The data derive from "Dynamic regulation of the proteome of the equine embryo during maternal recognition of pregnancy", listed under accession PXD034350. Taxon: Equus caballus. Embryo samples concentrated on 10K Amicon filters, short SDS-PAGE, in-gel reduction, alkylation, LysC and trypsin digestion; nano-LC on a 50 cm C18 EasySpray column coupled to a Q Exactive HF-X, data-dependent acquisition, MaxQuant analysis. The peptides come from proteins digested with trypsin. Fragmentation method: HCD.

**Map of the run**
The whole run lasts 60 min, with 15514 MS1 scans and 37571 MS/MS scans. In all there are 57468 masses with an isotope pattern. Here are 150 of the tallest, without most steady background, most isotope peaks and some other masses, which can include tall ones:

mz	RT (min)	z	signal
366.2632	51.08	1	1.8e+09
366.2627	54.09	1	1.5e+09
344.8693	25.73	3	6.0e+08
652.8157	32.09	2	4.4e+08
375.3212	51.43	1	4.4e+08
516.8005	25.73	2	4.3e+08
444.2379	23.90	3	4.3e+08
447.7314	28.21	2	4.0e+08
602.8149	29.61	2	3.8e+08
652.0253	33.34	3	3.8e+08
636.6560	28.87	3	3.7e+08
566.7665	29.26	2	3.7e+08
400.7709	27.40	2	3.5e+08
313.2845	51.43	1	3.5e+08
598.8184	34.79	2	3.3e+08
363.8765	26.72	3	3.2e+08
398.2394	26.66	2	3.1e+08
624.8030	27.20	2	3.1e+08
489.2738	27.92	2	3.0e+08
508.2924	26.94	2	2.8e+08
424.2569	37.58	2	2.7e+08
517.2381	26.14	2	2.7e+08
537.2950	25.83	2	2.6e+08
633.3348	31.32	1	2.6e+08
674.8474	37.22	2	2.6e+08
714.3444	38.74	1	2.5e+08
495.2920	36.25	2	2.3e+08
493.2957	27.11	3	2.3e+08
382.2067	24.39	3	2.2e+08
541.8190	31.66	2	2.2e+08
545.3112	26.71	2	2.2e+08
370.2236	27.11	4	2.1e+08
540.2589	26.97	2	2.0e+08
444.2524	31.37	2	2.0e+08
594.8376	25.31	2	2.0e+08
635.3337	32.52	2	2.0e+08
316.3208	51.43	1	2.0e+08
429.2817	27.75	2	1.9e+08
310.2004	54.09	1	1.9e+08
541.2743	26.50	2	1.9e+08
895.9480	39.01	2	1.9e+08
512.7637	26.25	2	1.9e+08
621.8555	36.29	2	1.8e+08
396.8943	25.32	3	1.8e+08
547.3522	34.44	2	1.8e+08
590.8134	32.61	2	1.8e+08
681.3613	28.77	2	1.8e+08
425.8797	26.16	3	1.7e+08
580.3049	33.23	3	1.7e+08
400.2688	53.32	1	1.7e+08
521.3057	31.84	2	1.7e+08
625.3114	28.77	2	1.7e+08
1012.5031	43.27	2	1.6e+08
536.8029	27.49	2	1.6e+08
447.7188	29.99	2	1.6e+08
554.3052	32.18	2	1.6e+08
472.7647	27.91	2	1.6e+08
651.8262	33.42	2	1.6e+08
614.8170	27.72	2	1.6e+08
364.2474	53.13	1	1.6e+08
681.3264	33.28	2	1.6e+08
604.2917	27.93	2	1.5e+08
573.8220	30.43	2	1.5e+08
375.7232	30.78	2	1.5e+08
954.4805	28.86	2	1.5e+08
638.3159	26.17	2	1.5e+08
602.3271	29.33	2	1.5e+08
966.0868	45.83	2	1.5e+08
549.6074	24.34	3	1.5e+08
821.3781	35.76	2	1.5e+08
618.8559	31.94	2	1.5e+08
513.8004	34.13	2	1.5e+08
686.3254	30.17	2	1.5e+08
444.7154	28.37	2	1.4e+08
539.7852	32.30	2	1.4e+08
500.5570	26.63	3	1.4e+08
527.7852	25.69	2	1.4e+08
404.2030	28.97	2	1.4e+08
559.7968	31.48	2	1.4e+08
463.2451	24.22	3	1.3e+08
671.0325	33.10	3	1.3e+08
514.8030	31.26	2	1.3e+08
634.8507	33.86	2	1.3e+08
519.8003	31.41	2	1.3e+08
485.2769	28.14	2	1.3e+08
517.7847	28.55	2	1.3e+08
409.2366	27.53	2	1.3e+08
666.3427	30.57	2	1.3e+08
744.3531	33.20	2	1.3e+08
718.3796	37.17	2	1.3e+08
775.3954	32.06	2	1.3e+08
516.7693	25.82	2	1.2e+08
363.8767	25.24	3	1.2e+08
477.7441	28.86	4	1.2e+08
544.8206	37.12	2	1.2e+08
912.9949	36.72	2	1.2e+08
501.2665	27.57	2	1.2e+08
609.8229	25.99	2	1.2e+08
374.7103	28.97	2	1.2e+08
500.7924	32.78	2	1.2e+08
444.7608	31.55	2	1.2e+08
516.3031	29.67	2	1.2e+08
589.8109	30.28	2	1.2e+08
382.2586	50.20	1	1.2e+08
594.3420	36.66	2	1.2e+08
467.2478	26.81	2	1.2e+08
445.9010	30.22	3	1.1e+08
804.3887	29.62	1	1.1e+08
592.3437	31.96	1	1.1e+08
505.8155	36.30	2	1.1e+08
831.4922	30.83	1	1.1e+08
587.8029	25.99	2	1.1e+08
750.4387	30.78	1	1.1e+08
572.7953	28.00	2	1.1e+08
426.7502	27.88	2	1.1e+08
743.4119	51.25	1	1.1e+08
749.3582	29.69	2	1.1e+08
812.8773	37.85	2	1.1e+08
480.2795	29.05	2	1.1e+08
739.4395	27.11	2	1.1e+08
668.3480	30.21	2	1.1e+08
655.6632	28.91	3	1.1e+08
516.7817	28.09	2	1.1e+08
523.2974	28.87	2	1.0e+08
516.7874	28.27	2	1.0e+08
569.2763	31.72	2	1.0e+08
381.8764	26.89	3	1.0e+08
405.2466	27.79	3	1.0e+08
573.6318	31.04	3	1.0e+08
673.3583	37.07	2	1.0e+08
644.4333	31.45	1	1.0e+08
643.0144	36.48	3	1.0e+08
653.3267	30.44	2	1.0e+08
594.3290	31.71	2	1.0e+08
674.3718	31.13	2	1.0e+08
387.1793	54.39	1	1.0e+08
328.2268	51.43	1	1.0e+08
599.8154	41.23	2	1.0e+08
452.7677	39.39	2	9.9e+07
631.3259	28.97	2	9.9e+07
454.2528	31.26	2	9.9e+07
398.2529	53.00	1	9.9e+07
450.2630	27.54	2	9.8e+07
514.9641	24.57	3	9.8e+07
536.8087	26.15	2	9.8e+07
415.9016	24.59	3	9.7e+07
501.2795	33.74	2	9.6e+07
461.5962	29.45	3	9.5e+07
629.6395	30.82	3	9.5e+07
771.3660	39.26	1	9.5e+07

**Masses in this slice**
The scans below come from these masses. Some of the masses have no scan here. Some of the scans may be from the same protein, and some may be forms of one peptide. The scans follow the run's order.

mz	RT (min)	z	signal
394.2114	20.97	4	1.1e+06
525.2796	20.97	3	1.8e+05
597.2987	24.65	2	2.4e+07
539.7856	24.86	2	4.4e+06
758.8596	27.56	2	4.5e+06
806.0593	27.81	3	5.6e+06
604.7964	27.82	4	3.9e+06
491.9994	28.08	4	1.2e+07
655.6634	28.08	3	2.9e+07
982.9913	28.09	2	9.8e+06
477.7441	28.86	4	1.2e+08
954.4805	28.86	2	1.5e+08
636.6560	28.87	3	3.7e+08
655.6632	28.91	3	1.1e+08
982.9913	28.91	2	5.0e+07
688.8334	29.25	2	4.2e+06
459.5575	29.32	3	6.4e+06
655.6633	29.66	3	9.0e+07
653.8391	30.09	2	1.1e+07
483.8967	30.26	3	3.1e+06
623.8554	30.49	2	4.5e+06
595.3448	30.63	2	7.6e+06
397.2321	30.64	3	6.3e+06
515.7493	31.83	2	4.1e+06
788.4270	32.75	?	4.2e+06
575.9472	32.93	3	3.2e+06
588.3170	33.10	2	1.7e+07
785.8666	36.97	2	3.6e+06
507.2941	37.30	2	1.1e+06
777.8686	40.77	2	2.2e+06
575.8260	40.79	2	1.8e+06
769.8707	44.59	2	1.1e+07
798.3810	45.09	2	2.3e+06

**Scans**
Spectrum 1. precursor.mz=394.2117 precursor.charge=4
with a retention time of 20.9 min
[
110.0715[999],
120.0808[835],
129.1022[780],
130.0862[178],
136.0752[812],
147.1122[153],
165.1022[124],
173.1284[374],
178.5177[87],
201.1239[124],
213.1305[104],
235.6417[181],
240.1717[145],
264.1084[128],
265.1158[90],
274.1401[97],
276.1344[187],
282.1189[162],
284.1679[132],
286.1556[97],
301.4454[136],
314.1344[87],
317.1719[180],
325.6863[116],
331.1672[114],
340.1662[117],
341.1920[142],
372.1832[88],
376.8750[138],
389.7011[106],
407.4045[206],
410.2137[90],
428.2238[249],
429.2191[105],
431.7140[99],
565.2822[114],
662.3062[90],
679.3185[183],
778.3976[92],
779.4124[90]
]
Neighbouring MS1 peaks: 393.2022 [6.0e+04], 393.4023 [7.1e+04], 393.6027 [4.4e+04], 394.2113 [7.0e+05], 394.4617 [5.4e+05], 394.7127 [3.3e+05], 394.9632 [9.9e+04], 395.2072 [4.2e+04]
Best hit: KKFQYTVNHSGHK
ID confidence: almost certain
Also possible: none close
Protein: Uterocalin (Q28388)
Fragment assignments:
110.0715  imm(H)
120.0808  imm(F)
129.1022  b2^2+
130.0862  y1-17
136.0752  imm(Y)
147.1122  y1
173.1284  internal-TV-28
201.1239  internal-TV
240.1717  b2-17
264.1084  internal-HSG-18
265.1158  internal-YT
274.1401  y5-18^2+
276.1344  internal-FQ
282.1189  internal-HSG
284.1679  y2
340.1662  y6^2+
341.1920  y3
389.7011  y7^2+
410.2137  y4-18
428.2238  y4
431.7140  y8-17^2+
565.2822  y5
662.3062  y6-17
679.3185  y6
778.3976  y7
779.4124  b6-17

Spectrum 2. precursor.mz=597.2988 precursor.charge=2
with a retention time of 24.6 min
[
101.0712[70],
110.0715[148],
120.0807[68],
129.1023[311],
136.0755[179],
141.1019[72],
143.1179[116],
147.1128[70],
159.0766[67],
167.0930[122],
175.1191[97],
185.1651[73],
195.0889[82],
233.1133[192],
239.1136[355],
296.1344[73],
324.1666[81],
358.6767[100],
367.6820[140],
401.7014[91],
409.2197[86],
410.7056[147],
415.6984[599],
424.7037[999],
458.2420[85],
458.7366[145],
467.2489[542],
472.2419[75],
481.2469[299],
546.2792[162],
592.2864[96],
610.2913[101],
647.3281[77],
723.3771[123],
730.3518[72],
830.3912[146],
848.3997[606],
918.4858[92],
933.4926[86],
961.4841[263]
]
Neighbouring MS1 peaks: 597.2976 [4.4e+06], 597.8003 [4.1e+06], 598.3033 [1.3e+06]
Best hit: THGIHTSNIVD
ID confidence: almost certain
Also possible: none close
Protein: Uterocalin (Q28388)
Fragment assignments:
110.0715  imm(H)
167.0930  internal-HG-28
195.0889  internal-HG
233.1133  y2
239.1136  b2
296.1344  b3
324.1666  b6^2+
358.6767  b7-18^2+
367.6820  b7^2+
409.2197  b4
415.6984  b8-18^2+
424.7037  b8^2+
472.2419  b9-18^2+
481.2469  b9^2+
546.2792  b5
647.3281  b6
830.3912  b8-18
848.3997  b8
933.4926  a9
961.4841  b9

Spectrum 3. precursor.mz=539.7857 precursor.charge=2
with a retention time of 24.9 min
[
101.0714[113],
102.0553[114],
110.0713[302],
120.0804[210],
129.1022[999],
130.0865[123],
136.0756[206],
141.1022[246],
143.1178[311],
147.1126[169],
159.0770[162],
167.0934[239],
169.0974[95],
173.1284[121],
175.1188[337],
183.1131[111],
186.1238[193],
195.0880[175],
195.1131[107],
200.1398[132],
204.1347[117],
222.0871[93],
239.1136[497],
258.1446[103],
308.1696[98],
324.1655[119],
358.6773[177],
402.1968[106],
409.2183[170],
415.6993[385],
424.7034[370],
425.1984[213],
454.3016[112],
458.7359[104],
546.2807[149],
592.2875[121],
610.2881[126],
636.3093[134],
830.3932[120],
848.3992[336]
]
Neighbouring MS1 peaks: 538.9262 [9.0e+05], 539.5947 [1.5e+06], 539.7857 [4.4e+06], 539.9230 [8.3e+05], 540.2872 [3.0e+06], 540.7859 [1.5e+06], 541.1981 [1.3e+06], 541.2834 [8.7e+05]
Relative to scan 2, this peptide measures about 115.03 Da lighter. The peaks in common include that scan's b2, b4, b5, b6^2+, b8 and b8^2+.
Best hit: THGIHTSNIV
ID confidence: almost certain
Also possible: none close
Protein: Uterocalin (Q28388)
Fragment assignments:
110.0713  imm(H)
239.1136  b2
308.1696  internal-HGI
324.1655  b6^2+
358.6773  b7-18^2+
409.2183  b4
415.6993  b8-18^2+
424.7034  b8^2+
546.2807  b5
830.3932  b8-18
848.3992  b8

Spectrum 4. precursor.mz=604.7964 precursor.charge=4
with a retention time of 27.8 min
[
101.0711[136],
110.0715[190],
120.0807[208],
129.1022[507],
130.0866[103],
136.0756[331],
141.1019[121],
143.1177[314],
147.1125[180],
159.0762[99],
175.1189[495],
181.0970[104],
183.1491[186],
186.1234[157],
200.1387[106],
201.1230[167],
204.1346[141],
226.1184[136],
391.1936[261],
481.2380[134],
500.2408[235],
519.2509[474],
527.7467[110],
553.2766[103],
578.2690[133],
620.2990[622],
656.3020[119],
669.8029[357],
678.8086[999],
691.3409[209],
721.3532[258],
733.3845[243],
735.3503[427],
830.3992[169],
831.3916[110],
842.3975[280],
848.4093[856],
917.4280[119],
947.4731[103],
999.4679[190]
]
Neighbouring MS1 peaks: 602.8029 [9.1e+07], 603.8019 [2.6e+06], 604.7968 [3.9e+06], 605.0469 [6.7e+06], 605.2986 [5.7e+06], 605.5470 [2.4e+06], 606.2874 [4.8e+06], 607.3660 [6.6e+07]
Best hit: [Carbamidomethyl]-YC[Carbamidomethyl]KTHGIHTSNIVDLTQTDR
ID confidence: less likely
Also possible: YC[Carbamidomethyl]KTH[Carbamidomethyl]GIHTSNIVDLTQTDR, less likely; YC[Carbamidomethyl]K[Carbamidomethyl]THGIHTSNIVDLTQTDR, less likely
Protein: Uterocalin (Q28388), if the peptide is right
Fragment assignments (top candidate):
101.0711  imm(Q)
110.0715  imm(H)
136.0756  imm(Y)
175.1189  y1
391.1936  y3
519.2509  y4
527.7467  b8^2+
578.2690  b9^2+
620.2990  y5
669.8029  b11-18^2+
678.8086  b11^2+
733.3845  y6
735.3503  b12^2+
830.3992  y7-18
842.3975  b14^2+
848.4093  y7
917.4280  b7
947.4731  y8

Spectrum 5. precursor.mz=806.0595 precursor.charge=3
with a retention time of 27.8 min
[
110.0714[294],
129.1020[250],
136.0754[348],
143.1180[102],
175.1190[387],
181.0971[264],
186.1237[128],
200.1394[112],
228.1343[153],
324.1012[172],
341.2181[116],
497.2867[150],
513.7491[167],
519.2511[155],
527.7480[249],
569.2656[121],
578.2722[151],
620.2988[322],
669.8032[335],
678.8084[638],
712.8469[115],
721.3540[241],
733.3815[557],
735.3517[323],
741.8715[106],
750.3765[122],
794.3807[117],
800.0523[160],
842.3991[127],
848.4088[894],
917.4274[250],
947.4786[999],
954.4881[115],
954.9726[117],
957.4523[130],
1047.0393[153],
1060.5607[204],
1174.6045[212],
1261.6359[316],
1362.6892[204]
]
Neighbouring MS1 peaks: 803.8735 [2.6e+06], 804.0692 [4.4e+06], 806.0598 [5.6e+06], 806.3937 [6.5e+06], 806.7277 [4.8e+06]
Best hit: YC[Carbamidomethyl]K[Carbamidomethyl]THGIHTSNIVDLTQTDR
ID confidence: about even
Also possible: YC[Carbamidomethyl]KTH[Carbamidomethyl]GIHTSNIVDLTQTDR, less likely
Protein: Uterocalin (Q28388)
Fragment assignments (top candidate):
110.0714  imm(H)
136.0754  imm(Y)
175.1190  y1
200.1394  internal-NI-28
228.1343  internal-NI
324.1012  b2
519.2511  y4
527.7480  b8^2+
569.2656  b9-18^2+
578.2722  b9^2+
620.2988  y5
669.8032  b11-18^2+
678.8084  b11^2+
733.3815  y6
735.3517  b12^2+
750.3765  y13^2+
800.0523  precursor-18^3+
842.3991  b14^2+
848.4088  y7
917.4274  b7
947.4786  y8
954.4881  y17^2+
1047.0393  y18^2+
1060.5607  y9
1174.6045  y10
1261.6359  y11
1362.6892  y12

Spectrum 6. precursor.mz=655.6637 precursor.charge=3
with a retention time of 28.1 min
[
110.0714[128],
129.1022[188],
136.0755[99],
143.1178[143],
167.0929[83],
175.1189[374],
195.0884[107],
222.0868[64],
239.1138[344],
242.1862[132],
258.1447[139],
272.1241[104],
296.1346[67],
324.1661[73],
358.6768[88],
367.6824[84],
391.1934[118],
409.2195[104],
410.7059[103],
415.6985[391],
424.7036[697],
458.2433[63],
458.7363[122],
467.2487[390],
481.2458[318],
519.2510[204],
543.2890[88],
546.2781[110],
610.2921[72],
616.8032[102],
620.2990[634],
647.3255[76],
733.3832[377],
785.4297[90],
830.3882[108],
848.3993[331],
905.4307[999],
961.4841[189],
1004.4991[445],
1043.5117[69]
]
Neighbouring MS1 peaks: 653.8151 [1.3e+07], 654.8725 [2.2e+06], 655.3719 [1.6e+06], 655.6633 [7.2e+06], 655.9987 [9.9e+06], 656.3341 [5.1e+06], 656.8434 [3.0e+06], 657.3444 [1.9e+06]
Compared with scan 2, this peptide measures about 771.39 Da heavier. Recurring here: that scan's b5, b6, b6^2+, b7^2+, b8, b8^2+, b9 and b9^2+. Moved by the same mass: that scan's y2 to 1004.4991 (y8 here).
Best hit: THGIHTSNIVD[Carbamidomethyl]LTQTDR
ID confidence: highly likely
Also possible: none close
Protein: Uterocalin (Q28388)
Fragment assignments:
110.0714  imm(H)
167.0929  internal-HG-28
175.1189  y1
195.0884  internal-HG
239.1138  b2
272.1241  internal-VD[Carbamidomethyl]
296.1346  b3
324.1661  b6^2+
358.6768  b7-18^2+
367.6824  b7^2+
391.1934  y3
409.2195  b4
415.6985  b8-18^2+
424.7036  b8^2+
481.2458  b9^2+
519.2510  y4
546.2781  b5
616.8032  b11^2+
620.2990  y5
647.3255  b6
733.3832  y6
830.3882  b8-18
848.3993  b8
905.4307  y7
961.4841  b9
1004.4991  y8

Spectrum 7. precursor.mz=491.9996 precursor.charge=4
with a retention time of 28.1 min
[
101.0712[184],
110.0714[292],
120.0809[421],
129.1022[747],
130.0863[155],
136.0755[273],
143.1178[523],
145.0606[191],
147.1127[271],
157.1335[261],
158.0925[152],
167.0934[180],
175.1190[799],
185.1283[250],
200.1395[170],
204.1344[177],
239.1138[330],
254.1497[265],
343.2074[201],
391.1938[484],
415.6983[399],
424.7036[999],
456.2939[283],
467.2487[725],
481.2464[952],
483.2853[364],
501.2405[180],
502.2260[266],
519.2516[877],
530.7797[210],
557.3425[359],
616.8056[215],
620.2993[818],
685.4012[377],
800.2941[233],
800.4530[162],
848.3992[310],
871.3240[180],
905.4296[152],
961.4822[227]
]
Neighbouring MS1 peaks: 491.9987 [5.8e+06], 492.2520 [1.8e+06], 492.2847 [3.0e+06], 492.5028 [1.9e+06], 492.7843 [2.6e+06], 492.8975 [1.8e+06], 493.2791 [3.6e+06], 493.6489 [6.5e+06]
The same neutral mass as scan 6, at another charge and at about the same time. Shared peaks include that scan's b9, b9^2+, b11^2+, y1, y3, y4, y5 and y7.
Best hit: THGIHTSNIVD[Carbamidomethyl]LTQTDR
ID confidence: highly likely
Also possible: none close
Protein: Uterocalin (Q28388)
Fragment assignments:
101.0712  imm(Q)
110.0714  imm(H)
158.0925  y1-17
175.1190  y1
239.1138  b2
391.1938  y3
415.6983  b8-18^2+
424.7036  b8^2+
481.2464  b9^2+
501.2405  y4-18
502.2260  y4-17
519.2516  y4
530.7797  b10^2+
616.8056  b11^2+
620.2993  y5
848.3992  b8
905.4296  y7
961.4822  b9

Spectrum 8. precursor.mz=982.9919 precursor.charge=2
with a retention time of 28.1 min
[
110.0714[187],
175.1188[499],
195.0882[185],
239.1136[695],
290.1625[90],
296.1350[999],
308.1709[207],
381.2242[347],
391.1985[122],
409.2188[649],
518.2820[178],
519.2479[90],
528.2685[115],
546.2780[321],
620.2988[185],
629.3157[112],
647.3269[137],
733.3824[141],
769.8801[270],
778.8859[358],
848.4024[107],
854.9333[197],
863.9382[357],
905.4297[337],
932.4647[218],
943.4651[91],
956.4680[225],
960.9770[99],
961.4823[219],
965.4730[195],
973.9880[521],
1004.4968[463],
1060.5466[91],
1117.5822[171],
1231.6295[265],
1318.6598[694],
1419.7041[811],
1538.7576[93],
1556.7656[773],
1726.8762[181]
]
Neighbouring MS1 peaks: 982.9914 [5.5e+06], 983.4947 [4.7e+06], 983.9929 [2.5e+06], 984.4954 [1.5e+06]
Same neutral mass as scan 6, at another charge and at about the same time. The peaks in common include scan 6's b8, b9, y1, y4, y5, y6, y7 and y8.
Best hit: THGIHTSNIVD[Carbamidomethyl]LTQTDR
ID confidence: highly likely
Also possible: none close
Protein: Uterocalin (Q28388)
Fragment assignments:
110.0714  imm(H)
175.1188  y1
195.0882  internal-HG
239.1136  b2
296.1350  b3
308.1709  internal-HGI
381.2242  a4
409.2188  b4
518.2820  a5
519.2479  y4
528.2685  b5-18
546.2780  b5
620.2988  y5
629.3157  b6-18
647.3269  b6
733.3824  y6
769.8801  y13-18^2+
778.8859  y13^2+
848.4024  b8
854.9333  y15-18^2+
863.9382  y15^2+
905.4297  y7
932.4647  y16^2+
943.4651  b9-18
961.4823  b9
973.9880  precursor-18^2+
1004.4968  y8
1060.5466  b10
1117.5822  y9
1231.6295  y10
1318.6598  y11
1419.7041  y12
1538.7576  y13-18
1556.7656  y13
1726.8762  y15

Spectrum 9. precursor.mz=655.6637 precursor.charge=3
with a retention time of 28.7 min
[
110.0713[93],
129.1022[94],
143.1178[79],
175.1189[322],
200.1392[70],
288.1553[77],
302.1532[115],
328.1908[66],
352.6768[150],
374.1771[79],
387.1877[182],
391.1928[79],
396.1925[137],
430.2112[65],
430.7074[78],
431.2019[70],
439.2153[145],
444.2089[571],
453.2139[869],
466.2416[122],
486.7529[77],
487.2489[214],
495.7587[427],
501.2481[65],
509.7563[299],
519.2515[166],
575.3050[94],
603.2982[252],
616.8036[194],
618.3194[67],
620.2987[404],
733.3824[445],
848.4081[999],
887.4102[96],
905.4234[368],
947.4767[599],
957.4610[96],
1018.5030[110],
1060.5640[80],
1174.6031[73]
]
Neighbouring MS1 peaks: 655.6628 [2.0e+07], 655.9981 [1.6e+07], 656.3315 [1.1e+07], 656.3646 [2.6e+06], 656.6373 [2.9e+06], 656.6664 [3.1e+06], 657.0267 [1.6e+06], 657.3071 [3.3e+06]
The same precursor as scan 6. A modification may sit on another residue here, which would move the fragments between the two sites. Shared peaks include scan 6's b11^2+, y1, y3, y4, y5 and y6.
Best hit: [Carbamidomethyl]-THGIHTSNIVDLTQTDR
ID confidence: more likely than not
Also possible: TH[Carbamidomethyl]GIHTSNIVDLTQTDR, less likely
Protein: Uterocalin (Q28388), if the peptide is right
Fragment assignments (top candidate):
110.0713  imm(H)
175.1189  y1
302.1532  b5^2+
352.6768  b6^2+
387.1877  b7-18^2+
391.1928  y3
396.1925  b7^2+
444.2089  b8-18^2+
453.2139  b8^2+
466.2416  b4
509.7563  b9^2+
519.2515  y4
575.3050  a5
603.2982  b5
616.8036  b11^2+
620.2987  y5
733.3824  y6
848.4081  y7
887.4102  b8-18
905.4234  b8
947.4767  y8
1018.5030  b9
1060.5640  y9
1174.6031  y10

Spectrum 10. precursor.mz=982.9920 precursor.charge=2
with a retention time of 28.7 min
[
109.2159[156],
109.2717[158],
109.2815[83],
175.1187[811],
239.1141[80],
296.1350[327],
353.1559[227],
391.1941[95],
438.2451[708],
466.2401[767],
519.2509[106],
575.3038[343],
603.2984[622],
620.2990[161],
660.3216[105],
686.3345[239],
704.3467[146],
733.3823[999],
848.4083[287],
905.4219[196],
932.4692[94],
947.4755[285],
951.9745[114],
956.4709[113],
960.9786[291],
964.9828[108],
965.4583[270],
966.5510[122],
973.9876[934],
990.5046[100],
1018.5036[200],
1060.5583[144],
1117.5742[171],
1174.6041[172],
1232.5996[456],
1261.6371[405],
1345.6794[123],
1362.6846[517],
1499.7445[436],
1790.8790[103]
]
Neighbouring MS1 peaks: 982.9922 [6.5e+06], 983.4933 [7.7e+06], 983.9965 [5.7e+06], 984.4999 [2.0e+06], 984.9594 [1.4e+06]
Best hit: [Carbamidomethyl]-THGIHTSNIVDLTQTDR
ID confidence: about even
Also possible: TH[Carbamidomethyl]GIHTSNIVDLTQTDR, less likely
Protein: Uterocalin (Q28388), if the peptide is right
Fragment assignments (top candidate):
175.1187  y1
239.1141  internal-HT
296.1350  b2
353.1559  b3
391.1941  y3
438.2451  a4
466.2401  b4
519.2509  y4
575.3038  a5
603.2984  b5
620.2990  y5
686.3345  b6-18
704.3467  b6
733.3823  y6
848.4083  y7
905.4219  b8
947.4755  y8
973.9876  precursor-18^2+
990.5046  a9
1018.5036  b9
1060.5583  y9
1117.5742  b10
1174.6041  y10
1232.5996  b11
1261.6371  y11
1345.6794  b12
1362.6846  y12
1499.7445  y13
1790.8790  b16

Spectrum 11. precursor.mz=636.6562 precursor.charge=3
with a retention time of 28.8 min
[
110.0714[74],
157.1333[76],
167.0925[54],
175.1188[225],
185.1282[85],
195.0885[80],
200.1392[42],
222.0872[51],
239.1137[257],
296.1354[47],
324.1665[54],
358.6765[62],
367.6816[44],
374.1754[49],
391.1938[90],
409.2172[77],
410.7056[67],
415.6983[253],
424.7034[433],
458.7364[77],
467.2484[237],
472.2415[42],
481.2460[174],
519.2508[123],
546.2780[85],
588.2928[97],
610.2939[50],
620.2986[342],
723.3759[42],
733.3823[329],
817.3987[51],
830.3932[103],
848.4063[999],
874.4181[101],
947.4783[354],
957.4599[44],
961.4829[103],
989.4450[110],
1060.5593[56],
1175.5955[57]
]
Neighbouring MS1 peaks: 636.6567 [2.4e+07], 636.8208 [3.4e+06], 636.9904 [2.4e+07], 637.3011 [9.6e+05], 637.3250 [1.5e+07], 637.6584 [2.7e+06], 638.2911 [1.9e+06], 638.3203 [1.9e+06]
Compared with scan 8, the neutral mass is about 57.02 Da lighter. Recurring here: that scan's b5, b8, b9, b10, y1, y4, y5 and y6. Moved by the same mass: scan 8's y8 to 947.4783.
Best hit: THGIHTSNIVDLTQTDR
ID confidence: almost certain
Also possible: none close
Protein: Uterocalin (Q28388)
Fragment assignments:
110.0714  imm(H)
167.0925  internal-HG-28
175.1188  y1
195.0885  internal-HG
239.1137  b2
296.1354  b3
324.1665  b6^2+
358.6765  b7-18^2+
367.6816  b7^2+
391.1938  y3
409.2172  b4
415.6983  b8-18^2+
424.7034  b8^2+
472.2415  b9-18^2+
481.2460  b9^2+
519.2508  y4
546.2780  b5
588.2928  b11^2+
620.2986  y5
733.3823  y6
830.3932  b8-18
848.4063  b8
947.4783  y8
961.4829  b9
1060.5593  b10

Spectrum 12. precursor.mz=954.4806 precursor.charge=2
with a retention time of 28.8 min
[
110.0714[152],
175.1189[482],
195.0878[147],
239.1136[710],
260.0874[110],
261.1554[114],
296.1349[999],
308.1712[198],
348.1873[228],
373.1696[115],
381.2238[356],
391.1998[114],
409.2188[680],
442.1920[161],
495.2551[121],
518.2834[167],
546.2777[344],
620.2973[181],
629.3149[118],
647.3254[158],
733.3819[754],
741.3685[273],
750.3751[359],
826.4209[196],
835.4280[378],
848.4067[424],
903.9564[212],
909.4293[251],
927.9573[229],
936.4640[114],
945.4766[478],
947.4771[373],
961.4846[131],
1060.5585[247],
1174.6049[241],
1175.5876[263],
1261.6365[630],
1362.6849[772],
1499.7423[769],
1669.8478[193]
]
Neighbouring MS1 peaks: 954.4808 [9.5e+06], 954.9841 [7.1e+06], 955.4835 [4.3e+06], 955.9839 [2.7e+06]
Same neutral mass as scan 11, in a different charge state and at about the same time. Recurring here: scan 11's b5, b8, b9, b10, y1, y5, y6 and y8.
Best hit: THGIHTSNIVDLTQTDR
ID confidence: almost certain
Also possible: none close
Protein: Uterocalin (Q28388)
Fragment assignments:
110.0714  imm(H)
175.1189  y1
195.0878  internal-HG
239.1136  b2
296.1349  b3
308.1712  internal-HGI
381.2238  a4
409.2188  b4
518.2834  a5
546.2777  b5
620.2973  y5
629.3149  b6-18
647.3254  b6
733.3819  y6
741.3685  y13-18^2+
750.3751  y13^2+
826.4209  y15-18^2+
835.4280  y15^2+
848.4067  b8
903.9564  y16^2+
945.4766  precursor-18^2+
947.4771  y8
961.4846  b9
1060.5585  b10
1174.6049  y10
1175.5876  b11
1261.6365  y11
1362.6849  y12
1499.7423  y13
1669.8478  y15

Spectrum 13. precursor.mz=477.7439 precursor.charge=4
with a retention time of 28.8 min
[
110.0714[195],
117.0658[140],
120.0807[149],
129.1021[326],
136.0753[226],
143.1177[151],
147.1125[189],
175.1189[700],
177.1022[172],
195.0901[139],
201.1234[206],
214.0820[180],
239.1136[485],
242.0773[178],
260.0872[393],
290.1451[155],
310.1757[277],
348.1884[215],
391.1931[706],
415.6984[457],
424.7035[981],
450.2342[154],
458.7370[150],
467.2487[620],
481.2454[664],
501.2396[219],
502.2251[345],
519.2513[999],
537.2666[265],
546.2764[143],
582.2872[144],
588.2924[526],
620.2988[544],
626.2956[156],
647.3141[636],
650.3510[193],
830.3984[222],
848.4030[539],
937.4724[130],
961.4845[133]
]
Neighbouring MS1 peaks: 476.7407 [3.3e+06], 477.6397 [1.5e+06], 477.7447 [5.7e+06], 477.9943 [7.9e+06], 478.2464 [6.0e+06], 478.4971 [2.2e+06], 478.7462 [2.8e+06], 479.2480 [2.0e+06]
The same neutral mass as scan 12, at another charge and at about the same time. Shared peaks include scan 12's b2, b5, b8, b9, y1 and y5.
Best hit: THGIHTSNIVDLTQTDR
ID confidence: almost certain
Also possible: none close
Protein: Uterocalin (Q28388)
Fragment assignments:
110.0714  imm(H)
175.1189  y1
239.1136  b2
290.1451  y2
391.1931  y3
415.6984  b8-18^2+
424.7035  b8^2+
481.2454  b9^2+
501.2396  y4-18
502.2251  y4-17
519.2513  y4
546.2764  b5
588.2924  b11^2+
620.2988  y5
848.4030  b8
961.4845  b9

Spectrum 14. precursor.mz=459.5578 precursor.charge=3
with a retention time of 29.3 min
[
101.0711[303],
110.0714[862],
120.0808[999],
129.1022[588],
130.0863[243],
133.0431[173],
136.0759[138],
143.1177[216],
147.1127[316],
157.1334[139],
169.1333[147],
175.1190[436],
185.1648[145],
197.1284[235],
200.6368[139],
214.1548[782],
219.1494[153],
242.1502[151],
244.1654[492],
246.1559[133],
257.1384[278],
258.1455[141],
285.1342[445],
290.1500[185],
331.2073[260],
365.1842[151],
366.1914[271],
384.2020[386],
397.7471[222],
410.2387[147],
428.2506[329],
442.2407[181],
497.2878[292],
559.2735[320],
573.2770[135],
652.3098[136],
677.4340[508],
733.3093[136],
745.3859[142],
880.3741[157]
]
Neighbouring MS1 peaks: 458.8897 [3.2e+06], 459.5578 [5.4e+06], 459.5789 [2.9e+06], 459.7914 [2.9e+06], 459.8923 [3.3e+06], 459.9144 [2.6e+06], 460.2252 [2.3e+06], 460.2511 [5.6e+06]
Best hit: HFVIFC[Carbamidomethyl]AHSMK
ID confidence: almost certain
Also possible: none close
Protein: Uterocalin (Q28388)
Fragment assignments:
110.0714  imm(H)
120.0808  imm(F)
129.1022  y1-18
130.0863  y1-17
133.0431  imm(C(cam))
147.1127  y1
257.1384  a2
285.1342  b2
365.1842  y3
366.1914  b3-18
384.2020  b3
497.2878  b4
573.2770  y5
733.3093  y6
880.3741  y7

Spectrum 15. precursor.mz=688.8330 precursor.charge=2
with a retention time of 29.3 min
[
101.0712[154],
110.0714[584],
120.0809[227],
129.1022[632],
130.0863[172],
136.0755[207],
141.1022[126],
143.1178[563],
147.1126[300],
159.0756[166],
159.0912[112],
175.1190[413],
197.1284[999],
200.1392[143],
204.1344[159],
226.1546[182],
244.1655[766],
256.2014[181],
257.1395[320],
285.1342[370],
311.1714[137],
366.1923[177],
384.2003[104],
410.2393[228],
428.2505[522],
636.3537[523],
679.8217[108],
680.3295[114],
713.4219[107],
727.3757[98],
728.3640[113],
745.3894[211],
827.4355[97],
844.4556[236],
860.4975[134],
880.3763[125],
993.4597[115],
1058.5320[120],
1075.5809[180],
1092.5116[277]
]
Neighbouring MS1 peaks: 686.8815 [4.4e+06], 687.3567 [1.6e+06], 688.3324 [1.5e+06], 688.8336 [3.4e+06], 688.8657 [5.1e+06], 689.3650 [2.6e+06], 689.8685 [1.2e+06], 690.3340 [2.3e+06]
The same neutral mass as scan 14, at another charge and at about the same time. Shared peaks include scan 14's b2, b3, y1 and y7.
Best hit: HFVIFC[Carbamidomethyl]AHSMK
ID confidence: highly likely
Also possible: none close
Protein: Uterocalin (Q28388)
Fragment assignments:
110.0714  imm(H)
120.0809  imm(F)
129.1022  y1-18
130.0863  y1-17
147.1126  y1
257.1395  a2
285.1342  b2
366.1923  b3-18
384.2003  b3
679.8217  precursor-18^2+
680.3295  precursor-17^2+
880.3763  y7
993.4597  y8
1092.5116  y9

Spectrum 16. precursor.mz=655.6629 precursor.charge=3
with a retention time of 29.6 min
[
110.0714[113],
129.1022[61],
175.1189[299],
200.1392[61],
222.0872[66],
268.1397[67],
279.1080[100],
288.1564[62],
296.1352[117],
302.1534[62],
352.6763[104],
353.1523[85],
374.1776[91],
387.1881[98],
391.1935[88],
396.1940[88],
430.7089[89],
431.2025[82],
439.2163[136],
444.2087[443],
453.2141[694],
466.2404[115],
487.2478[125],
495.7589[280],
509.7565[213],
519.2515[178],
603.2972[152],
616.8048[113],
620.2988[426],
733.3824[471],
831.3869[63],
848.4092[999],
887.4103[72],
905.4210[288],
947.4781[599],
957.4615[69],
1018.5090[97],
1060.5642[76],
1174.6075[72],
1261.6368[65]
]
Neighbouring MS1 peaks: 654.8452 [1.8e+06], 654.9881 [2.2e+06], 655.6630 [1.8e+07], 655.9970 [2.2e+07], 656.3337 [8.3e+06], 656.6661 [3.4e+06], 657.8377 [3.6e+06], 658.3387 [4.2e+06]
The same neutral mass as scan 8, at another charge, but 2 min later. A modification may sit on another residue here, which would move the fragments between the two sites. The peaks in common include that scan's y1, y4, y5 and y6.
Best hit: [Carbamidomethyl]-THGIHTSNIVDLTQTDR
ID confidence: more likely than not
Also possible: TH[Carbamidomethyl]GIHTSNIVDLTQTDR, less likely
Protein: Uterocalin (Q28388), if the peptide is right
Fragment assignments (top candidate):
110.0714  imm(H)
175.1189  y1
268.1397  a2
296.1352  b2
302.1534  b5^2+
352.6763  b6^2+
353.1523  b3
387.1881  b7-18^2+
391.1935  y3
396.1940  b7^2+
444.2087  b8-18^2+
453.2141  b8^2+
466.2404  b4
509.7565  b9^2+
519.2515  y4
603.2972  b5
616.8048  b11^2+
620.2988  y5
733.3824  y6
831.3869  y7-17
848.4092  y7
887.4103  b8-18
905.4210  b8
947.4781  y8
1018.5090  b9
1060.5642  y9
1174.6075  y10
1261.6368  y11

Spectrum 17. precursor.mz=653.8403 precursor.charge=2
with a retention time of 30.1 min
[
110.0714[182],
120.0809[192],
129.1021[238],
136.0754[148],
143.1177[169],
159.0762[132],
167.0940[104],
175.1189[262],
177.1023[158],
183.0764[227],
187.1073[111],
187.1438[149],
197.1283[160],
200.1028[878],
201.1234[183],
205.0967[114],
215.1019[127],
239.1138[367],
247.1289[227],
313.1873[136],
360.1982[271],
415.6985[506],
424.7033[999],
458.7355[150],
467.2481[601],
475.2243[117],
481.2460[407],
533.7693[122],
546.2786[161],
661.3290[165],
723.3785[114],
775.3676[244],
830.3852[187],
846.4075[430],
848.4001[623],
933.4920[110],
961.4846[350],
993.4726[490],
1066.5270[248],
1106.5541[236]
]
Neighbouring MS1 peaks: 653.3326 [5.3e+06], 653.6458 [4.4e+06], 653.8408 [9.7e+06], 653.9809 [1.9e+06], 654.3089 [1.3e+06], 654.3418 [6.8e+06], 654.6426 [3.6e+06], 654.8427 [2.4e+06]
Against scan 2, the neutral mass is about 113.08 Da heavier. The peaks in common include that scan's b2, b5, b8, b8^2+, b9 and b9^2+.
Best hit: THGIHTSNIVDL
ID confidence: more likely than not
Also possible: none close
Protein: Uterocalin (Q28388), if the peptide is right
Fragment assignments:
110.0714  imm(H)
239.1138  b2
247.1289  y2
415.6985  b8-18^2+
424.7033  b8^2+
481.2460  b9^2+
546.2786  b5
830.3852  b8-18
848.4001  b8
933.4920  a9
961.4846  b9

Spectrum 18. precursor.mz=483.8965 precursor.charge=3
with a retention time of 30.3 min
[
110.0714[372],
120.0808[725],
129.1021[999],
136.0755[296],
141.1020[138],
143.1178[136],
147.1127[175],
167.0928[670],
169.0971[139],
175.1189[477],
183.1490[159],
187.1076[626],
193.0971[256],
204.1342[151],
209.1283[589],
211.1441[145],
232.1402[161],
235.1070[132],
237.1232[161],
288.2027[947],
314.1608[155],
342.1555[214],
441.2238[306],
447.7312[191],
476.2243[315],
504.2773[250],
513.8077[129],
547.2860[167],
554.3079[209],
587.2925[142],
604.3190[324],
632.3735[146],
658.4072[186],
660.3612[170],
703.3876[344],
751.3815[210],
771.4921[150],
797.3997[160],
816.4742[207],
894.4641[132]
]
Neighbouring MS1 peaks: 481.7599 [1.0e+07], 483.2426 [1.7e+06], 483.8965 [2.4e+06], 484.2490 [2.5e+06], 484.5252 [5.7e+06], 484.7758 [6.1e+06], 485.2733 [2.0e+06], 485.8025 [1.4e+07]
Best hit: no confident match

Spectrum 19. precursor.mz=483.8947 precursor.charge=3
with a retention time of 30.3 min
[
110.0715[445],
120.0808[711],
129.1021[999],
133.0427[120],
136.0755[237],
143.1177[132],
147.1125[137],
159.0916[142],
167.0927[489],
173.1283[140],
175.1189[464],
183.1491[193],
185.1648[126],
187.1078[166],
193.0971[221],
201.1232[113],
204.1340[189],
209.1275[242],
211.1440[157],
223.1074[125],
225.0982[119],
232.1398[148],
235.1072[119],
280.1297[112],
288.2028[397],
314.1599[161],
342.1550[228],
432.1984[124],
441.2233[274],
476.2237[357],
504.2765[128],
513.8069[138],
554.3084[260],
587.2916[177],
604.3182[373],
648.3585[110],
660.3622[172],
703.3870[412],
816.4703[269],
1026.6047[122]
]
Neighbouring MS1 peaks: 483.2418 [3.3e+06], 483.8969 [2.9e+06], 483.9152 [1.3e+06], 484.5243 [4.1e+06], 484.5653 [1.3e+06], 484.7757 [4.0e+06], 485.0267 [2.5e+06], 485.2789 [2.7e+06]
Best hit: unidentified

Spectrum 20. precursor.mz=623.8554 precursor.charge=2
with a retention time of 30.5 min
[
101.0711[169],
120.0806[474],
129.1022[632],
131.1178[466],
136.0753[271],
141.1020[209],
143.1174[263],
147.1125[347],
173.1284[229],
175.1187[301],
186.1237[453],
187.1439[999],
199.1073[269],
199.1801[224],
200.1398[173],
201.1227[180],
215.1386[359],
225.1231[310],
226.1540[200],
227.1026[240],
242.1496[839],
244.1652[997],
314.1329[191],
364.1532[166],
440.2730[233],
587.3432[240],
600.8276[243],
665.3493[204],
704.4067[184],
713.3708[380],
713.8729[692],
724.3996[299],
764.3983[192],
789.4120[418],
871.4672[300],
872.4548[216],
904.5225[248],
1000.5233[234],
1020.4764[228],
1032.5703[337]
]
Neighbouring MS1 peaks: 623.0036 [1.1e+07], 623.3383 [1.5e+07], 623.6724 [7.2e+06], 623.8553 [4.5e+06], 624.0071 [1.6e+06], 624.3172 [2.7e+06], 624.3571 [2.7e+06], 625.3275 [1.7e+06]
Best hit: TIFLE[Carbamidomethyl]KVDPK
ID confidence: less likely
Also possible: TIFLEKVD[Carbamidomethyl]PK, less likely; TIFLEK[Carbamidomethyl]VDPK, less likely
Protein: Uterocalin (Q28388), if the peptide is right
Fragment assignments (top candidate):
120.0806  imm(F)
129.1022  y1-18
147.1125  y1
187.1439  a2
215.1386  b2
226.1540  y2-18
244.1652  y2
1032.5703  y8

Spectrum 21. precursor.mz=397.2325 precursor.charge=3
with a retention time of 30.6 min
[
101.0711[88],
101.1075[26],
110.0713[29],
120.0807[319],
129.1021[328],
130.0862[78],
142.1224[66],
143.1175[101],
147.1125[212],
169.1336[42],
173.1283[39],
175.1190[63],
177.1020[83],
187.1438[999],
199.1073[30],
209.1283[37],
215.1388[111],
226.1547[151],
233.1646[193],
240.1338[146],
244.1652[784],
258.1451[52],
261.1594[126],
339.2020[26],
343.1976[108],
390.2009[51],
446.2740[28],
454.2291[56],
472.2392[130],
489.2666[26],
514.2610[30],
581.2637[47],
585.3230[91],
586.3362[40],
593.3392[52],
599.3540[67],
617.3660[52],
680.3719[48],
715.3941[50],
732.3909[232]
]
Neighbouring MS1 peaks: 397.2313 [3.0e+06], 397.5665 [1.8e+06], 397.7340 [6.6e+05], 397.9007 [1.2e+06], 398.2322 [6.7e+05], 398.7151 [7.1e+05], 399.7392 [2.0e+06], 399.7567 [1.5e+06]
Best hit: TIFLEKVDPK
ID confidence: highly likely
Also possible: none close
Protein: Uterocalin (Q28388)
Fragment assignments:
101.1075  imm(K)
120.0807  imm(F)
129.1021  y1-18
130.0862  y1-17
147.1125  y1
187.1438  a2
215.1388  b2
226.1547  y2-18
233.1646  internal-IF-28
240.1338  internal-EK-18
244.1652  y2
258.1451  internal-EK
261.1594  internal-IF
343.1976  internal-KVD
390.2009  internal-FLE
472.2392  internal-EKVD
715.3941  y6

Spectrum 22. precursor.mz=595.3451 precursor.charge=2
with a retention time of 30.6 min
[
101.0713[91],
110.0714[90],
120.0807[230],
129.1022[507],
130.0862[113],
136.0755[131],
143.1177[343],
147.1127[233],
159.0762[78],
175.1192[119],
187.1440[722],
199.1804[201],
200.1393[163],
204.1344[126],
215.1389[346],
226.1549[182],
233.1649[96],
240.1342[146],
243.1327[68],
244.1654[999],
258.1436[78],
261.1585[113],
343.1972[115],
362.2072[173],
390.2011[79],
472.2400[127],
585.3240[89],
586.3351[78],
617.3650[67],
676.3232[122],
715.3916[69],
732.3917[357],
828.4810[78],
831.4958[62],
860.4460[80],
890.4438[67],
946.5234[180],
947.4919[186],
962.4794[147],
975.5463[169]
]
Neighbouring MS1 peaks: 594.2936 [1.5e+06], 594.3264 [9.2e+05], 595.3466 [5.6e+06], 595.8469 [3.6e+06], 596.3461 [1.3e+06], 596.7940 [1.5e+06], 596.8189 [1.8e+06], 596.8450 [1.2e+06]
Same neutral mass as scan 21, at another charge and at about the same time. Shared peaks include that scan's b2, y1, y2 and y6.
Best hit: TIFLEKVDPK
ID confidence: almost certain
Also possible: none close
Protein: Uterocalin (Q28388)
Fragment assignments:
120.0807  imm(F)
129.1022  y1-18
130.0862  y1-17
147.1127  y1
187.1440  a2
215.1389  b2
226.1549  y2-18
233.1649  internal-IF-28
240.1342  internal-EK-18
243.1327  internal-LE
244.1654  y2
258.1436  internal-EK
261.1585  internal-IF
343.1972  internal-KVD
362.2072  b3
390.2011  internal-FLE
472.2400  internal-EKVD
586.3351  precursor-18^2+
715.3916  y6
828.4810  y7
831.4958  b7
946.5234  b8
975.5463  y8

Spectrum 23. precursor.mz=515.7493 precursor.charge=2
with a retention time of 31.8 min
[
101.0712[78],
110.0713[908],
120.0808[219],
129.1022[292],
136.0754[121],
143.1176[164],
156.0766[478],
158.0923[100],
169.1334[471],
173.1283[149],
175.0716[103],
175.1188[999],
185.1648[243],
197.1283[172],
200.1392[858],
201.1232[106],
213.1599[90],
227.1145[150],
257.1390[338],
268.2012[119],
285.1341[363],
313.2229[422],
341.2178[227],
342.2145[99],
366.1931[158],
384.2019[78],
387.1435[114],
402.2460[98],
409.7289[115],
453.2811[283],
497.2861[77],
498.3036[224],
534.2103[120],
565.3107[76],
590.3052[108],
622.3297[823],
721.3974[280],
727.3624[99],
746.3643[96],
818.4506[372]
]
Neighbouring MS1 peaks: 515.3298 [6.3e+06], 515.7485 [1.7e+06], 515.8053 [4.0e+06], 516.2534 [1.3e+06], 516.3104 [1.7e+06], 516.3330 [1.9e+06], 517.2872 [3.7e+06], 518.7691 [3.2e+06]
Against scan 15, the neutral mass is about 346.17 Da lighter. Shared peaks include that scan's b2 and b3. Moved by the same mass: scan 15's y7 to 534.2103 (y4 here).
Best hit: HFVIFC[Carbamidomethyl]AH
ID confidence: almost certain
Also possible: none close
Protein: Uterocalin (Q28388)
Fragment assignments:
110.0713  imm(H)
120.0808  imm(F)
156.0766  y1
227.1145  y2
257.1390  a2
285.1341  b2
366.1931  b3-18
384.2019  b3
387.1435  y3
497.2861  b4
534.2103  y4
746.3643  y6

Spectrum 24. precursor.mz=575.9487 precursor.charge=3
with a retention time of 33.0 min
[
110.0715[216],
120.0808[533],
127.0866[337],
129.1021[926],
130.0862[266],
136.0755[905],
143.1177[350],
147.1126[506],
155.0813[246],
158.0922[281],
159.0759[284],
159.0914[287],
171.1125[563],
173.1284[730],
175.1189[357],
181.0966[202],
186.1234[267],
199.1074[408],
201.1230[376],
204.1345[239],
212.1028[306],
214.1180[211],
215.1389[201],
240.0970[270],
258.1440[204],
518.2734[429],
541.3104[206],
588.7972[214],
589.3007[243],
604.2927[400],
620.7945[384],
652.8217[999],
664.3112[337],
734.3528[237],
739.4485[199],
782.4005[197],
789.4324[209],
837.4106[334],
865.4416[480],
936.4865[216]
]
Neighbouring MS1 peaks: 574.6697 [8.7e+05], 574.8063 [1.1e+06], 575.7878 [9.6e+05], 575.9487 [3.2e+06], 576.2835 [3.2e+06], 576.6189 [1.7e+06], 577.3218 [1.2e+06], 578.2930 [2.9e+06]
Best hit: TPTVSPDVM[Oxidation]WMFK[Carbamyl]K
ID confidence: less likely
Also possible: none close
Protein: Uterocalin (Q28388), if the peptide is right
Fragment assignments:
120.0808  imm(F)
129.1021  y1-18
130.0862  y1-17
147.1126  y1
159.0914  imm(W)
171.1125  a2
181.0966  b2-18
199.1074  b2
588.7972  y9-64^2+
589.3007  y9-64^2+ iso1
620.7945  y9^2+
664.3112  y10^2+
782.4005  y5
865.4416  y6-64

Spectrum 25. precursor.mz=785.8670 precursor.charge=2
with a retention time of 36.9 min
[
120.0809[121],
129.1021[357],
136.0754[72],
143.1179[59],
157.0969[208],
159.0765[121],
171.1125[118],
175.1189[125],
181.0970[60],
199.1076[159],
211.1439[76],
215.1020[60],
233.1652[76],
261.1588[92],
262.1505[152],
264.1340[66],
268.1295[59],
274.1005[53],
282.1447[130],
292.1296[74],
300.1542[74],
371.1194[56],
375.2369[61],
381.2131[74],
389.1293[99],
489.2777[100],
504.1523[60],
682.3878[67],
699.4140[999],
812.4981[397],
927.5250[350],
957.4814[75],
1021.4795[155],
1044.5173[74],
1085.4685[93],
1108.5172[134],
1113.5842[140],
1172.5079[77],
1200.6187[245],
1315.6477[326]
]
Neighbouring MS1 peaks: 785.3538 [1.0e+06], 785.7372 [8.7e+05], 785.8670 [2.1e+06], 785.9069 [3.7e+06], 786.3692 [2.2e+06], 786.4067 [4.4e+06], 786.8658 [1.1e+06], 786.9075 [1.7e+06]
Best hit: TPTVSPDVM[Oxidation]WM[Oxidation]FK
ID confidence: highly likely
Also possible: none close
Protein: Uterocalin (Q28388)
Fragment assignments:
120.0809  imm(F)
129.1021  y1-18
171.1125  a2
181.0970  b2-18
199.1076  b2
282.1447  b3-18
300.1542  b3
381.2131  b4-18
1021.4795  y8-64
1085.4685  y8
1108.5172  y9-64
1172.5079  y9

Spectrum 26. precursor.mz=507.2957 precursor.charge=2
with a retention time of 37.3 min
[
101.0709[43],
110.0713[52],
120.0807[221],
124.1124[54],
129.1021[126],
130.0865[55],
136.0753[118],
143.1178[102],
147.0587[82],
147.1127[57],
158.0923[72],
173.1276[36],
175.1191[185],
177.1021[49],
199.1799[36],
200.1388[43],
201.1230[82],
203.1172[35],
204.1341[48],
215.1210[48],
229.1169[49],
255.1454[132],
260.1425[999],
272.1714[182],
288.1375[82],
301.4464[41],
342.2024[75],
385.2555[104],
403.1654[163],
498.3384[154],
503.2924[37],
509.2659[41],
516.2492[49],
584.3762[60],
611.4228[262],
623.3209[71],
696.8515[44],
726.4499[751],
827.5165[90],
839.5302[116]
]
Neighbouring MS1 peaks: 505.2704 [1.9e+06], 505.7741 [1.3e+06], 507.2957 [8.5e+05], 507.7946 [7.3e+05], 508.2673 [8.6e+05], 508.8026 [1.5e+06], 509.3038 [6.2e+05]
Best hit: [Carbamyl]-MIDLIIPR
ID confidence: highly likely
Also possible: none close
Protein: Delta-1-pyrroline-5-carboxylate synthase (ALDH18A1, A0A9L0T4P7)
Fragment assignments:
147.0587  a1
158.0923  y1-17
175.1191  y1
201.1230  internal-ID-28
229.1169  internal-ID
255.1454  y2-17
260.1425  a2
272.1714  y2
288.1375  b2
342.2024  internal-IDL
385.2555  y3
403.1654  b3
498.3384  y4
516.2492  b4
611.4228  y5
726.4499  y6
839.5302  y7

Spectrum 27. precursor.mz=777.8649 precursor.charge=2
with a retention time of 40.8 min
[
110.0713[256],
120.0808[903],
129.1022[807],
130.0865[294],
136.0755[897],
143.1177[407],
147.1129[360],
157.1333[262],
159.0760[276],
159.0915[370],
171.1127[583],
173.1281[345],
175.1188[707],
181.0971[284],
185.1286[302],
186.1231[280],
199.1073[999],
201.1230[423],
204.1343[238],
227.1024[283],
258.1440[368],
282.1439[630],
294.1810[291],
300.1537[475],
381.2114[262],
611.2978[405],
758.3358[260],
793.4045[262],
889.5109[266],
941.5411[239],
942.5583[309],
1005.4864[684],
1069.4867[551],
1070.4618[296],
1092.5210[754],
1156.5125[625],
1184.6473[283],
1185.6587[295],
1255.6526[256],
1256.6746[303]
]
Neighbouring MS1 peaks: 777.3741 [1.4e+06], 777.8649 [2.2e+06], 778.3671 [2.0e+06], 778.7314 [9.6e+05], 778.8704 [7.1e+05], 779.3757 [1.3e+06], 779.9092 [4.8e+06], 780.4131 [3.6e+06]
Compared with scan 25, the neutral mass is about 16.00 Da lighter. Recurring here: that scan's b2 and b3. Moved by the same mass: scan 25's y8 to 1069.4867, y9 to 1156.5125.
Best hit: TPTVSPDVM[Oxidation]WMFK
ID confidence: highly likely
Also possible: none close
Protein: Uterocalin (Q28388)
Fragment assignments:
120.0808  imm(F)
129.1022  y1-18
130.0865  y1-17
147.1129  y1
159.0915  imm(W)
171.1127  a2
173.1281  internal-TV-28
181.0971  b2-18
199.1073  b2
201.1230  internal-TV
282.1439  b3-18
294.1810  y2
300.1537  b3
381.2114  b4-18
611.2978  y4
758.3358  y5
793.4045  y6-64
1005.4864  y8-64
1069.4867  y8
1092.5210  y9-64
1156.5125  y9

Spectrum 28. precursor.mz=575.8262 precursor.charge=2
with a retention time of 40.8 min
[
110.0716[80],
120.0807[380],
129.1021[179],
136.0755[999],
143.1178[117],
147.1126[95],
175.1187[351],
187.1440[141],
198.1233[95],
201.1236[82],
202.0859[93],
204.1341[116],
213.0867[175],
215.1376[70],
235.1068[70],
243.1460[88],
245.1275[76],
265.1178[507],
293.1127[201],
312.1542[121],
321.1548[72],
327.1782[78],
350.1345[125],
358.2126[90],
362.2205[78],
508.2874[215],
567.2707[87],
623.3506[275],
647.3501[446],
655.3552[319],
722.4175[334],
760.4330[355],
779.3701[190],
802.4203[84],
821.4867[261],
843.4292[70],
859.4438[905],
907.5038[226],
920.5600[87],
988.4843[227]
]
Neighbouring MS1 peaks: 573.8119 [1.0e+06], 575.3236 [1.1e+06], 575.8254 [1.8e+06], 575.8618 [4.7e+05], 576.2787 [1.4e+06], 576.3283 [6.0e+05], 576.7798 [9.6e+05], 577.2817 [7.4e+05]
Best hit: ETVVVTLFSR
ID confidence: almost certain
Also possible: none close
Protein: Uterocalin (Q28388)
Fragment assignments:
120.0807  imm(F)
175.1187  y1
213.0867  b2-18
245.1275  y2-17
312.1542  b3-18
623.3506  y5
722.4175  y6
821.4867  y7
920.5600  y8
Likely also present: YEGFFGLYR (2+), giving b2 293.1127, b3 350.1345, y4 508.2874, y5 655.3552, y6 802.4203, y7 859.4438, y8 988.4843

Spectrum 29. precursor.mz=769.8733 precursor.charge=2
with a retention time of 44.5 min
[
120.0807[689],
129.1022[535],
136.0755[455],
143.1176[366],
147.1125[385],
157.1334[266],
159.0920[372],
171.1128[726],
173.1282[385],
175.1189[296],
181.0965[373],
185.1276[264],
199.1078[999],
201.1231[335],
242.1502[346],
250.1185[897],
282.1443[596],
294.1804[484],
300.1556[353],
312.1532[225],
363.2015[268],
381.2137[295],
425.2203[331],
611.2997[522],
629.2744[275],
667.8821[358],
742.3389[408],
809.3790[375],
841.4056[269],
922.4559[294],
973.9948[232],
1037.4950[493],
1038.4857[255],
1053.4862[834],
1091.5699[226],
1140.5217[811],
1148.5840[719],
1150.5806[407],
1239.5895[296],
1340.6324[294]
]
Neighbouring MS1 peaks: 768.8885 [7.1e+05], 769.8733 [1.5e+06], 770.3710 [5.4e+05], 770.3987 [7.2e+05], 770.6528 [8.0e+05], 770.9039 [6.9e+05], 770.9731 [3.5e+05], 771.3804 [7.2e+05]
Against scan 27, the neutral mass is about 15.98 Da lighter. Recurring here: scan 27's b2, b3, y1, y2 and y4. Moved by the same mass: scan 27's y5 to 742.3389, y8 to 1053.4862, y9 to 1140.5217.
Best hit: TPTVSPDVMWMFK
ID confidence: almost certain
Also possible: none close
Protein: Uterocalin (Q28388)
Fragment assignments:
120.0807  imm(F)
129.1022  y1-18
147.1125  y1
159.0920  imm(W)
171.1128  a2
173.1282  internal-TV-28
181.0965  b2-18
199.1078  b2
201.1231  internal-TV
282.1443  b3-18
294.1804  y2
300.1556  b3
312.1532  internal-PDV
381.2137  b4-18
425.2203  y3
611.2997  y4
629.2744  internal-PDVMW
742.3389  y5
841.4056  y6
1053.4862  y8
1140.5217  y9
1239.5895  y10
1340.6324  y11

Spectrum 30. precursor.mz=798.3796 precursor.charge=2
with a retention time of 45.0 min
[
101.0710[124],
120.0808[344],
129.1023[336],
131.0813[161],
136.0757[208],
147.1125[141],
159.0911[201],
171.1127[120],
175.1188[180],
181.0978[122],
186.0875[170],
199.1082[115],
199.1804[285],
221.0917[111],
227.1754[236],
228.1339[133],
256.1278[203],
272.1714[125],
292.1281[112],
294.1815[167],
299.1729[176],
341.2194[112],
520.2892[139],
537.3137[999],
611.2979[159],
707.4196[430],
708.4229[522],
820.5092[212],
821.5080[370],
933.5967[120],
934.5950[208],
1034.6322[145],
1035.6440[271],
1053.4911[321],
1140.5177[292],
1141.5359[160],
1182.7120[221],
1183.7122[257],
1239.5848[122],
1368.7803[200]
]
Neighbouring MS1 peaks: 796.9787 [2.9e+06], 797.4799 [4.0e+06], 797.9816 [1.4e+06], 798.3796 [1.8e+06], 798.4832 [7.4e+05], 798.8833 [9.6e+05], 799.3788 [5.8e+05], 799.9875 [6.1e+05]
Compared with scan 29, this peptide measures about 57.01 Da heavier. The peaks in common include scan 29's y1, y2, y4, y8, y9 and y10. Shifted by that mass: scan 29's b2 to 256.1278.
Best hit: [Carbamidomethyl]-TPTVSPDVMWMFK
ID confidence: more likely than not
Also possible: none close
Protein: Uterocalin (Q28388), if the peptide is right
Fragment assignments:
120.0808  imm(F)
129.1023  y1-18
131.0813  a1
147.1125  y1
159.0911  imm(W)
228.1339  a2
256.1278  b2
294.1815  y2
611.2979  y4
1053.4911  y8
1140.5177  y9
1239.5848  y10

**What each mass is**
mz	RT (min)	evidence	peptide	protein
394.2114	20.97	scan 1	KKFQYTVNHSGHK	Uterocalin (Q28388)
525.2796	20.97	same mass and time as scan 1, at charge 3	KKFQYTVNHSGHK	Uterocalin (Q28388)
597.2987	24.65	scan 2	THGIHTSNIVD	Uterocalin (Q28388)
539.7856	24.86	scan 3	THGIHTSNIV	Uterocalin (Q28388)
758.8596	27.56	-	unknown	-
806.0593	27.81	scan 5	YC[Carbamidomethyl]K[Carbamidomethyl]THGIHTSNIVDLTQTDR (site uncertain)	Uterocalin (Q28388)
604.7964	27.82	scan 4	[Carbamidomethyl]-YC[Carbamidomethyl]KTHGIHTSNIVDLTQTDR (only a guess)	Uterocalin (Q28388), if the peptide is right
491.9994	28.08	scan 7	THGIHTSNIVD[Carbamidomethyl]LTQTDR	Uterocalin (Q28388)
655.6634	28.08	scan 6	THGIHTSNIVD[Carbamidomethyl]LTQTDR	Uterocalin (Q28388)
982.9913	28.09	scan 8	THGIHTSNIVD[Carbamidomethyl]LTQTDR	Uterocalin (Q28388)
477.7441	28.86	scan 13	THGIHTSNIVDLTQTDR	Uterocalin (Q28388)
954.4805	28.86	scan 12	THGIHTSNIVDLTQTDR	Uterocalin (Q28388)
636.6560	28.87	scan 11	THGIHTSNIVDLTQTDR	Uterocalin (Q28388)
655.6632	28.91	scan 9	[Carbamidomethyl]-THGIHTSNIVDLTQTDR (uncertain)	Uterocalin (Q28388), if the peptide is right
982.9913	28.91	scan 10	[Carbamidomethyl]-THGIHTSNIVDLTQTDR (only a guess)	Uterocalin (Q28388), if the peptide is right
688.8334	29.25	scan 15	HFVIFC[Carbamidomethyl]AHSMK	Uterocalin (Q28388)
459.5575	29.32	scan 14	HFVIFC[Carbamidomethyl]AHSMK	Uterocalin (Q28388)
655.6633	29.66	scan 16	[Carbamidomethyl]-THGIHTSNIVDLTQTDR (uncertain)	Uterocalin (Q28388), if the peptide is right
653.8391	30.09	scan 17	THGIHTSNIVDL (uncertain)	Uterocalin (Q28388), if the peptide is right
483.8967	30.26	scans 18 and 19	unknown	-
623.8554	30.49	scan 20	TIFLE[Carbamidomethyl]KVDPK (only a guess)	Uterocalin (Q28388), if the peptide is right
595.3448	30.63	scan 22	TIFLEKVDPK	Uterocalin (Q28388)
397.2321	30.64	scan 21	TIFLEKVDPK	Uterocalin (Q28388)
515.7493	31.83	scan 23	HFVIFC[Carbamidomethyl]AH	Uterocalin (Q28388)
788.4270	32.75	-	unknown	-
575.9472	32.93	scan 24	TPTVSPDVM[Oxidation]WMFK[Carbamyl]K (only a guess)	Uterocalin (Q28388), if the peptide is right
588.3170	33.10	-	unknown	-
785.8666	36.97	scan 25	TPTVSPDVM[Oxidation]WM[Oxidation]FK	Uterocalin (Q28388)
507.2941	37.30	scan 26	[Carbamyl]-MIDLIIPR	ALDH18A1
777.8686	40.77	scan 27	TPTVSPDVM[Oxidation]WMFK	Uterocalin (Q28388)
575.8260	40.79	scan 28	ETVVVTLFSR	Uterocalin (Q28388)
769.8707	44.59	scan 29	TPTVSPDVMWMFK	Uterocalin (Q28388)
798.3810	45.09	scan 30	[Carbamidomethyl]-TPTVSPDVMWMFK (uncertain)	Uterocalin (Q28388), if the peptide is right

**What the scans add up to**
- Scans 1, 2, 3, 5, 6, 7, 8, 11, 12, 13, 14, 15, 21, 22, 23, 25, 27, 28 and 29: 10 peptides of Uterocalin (Q28388). These scans cover residues 94-127, 131-153 and 155-174 of its 180 residues. Scans 4, 9, 10, 16, 17, 20, 24 and 30 may belong here too.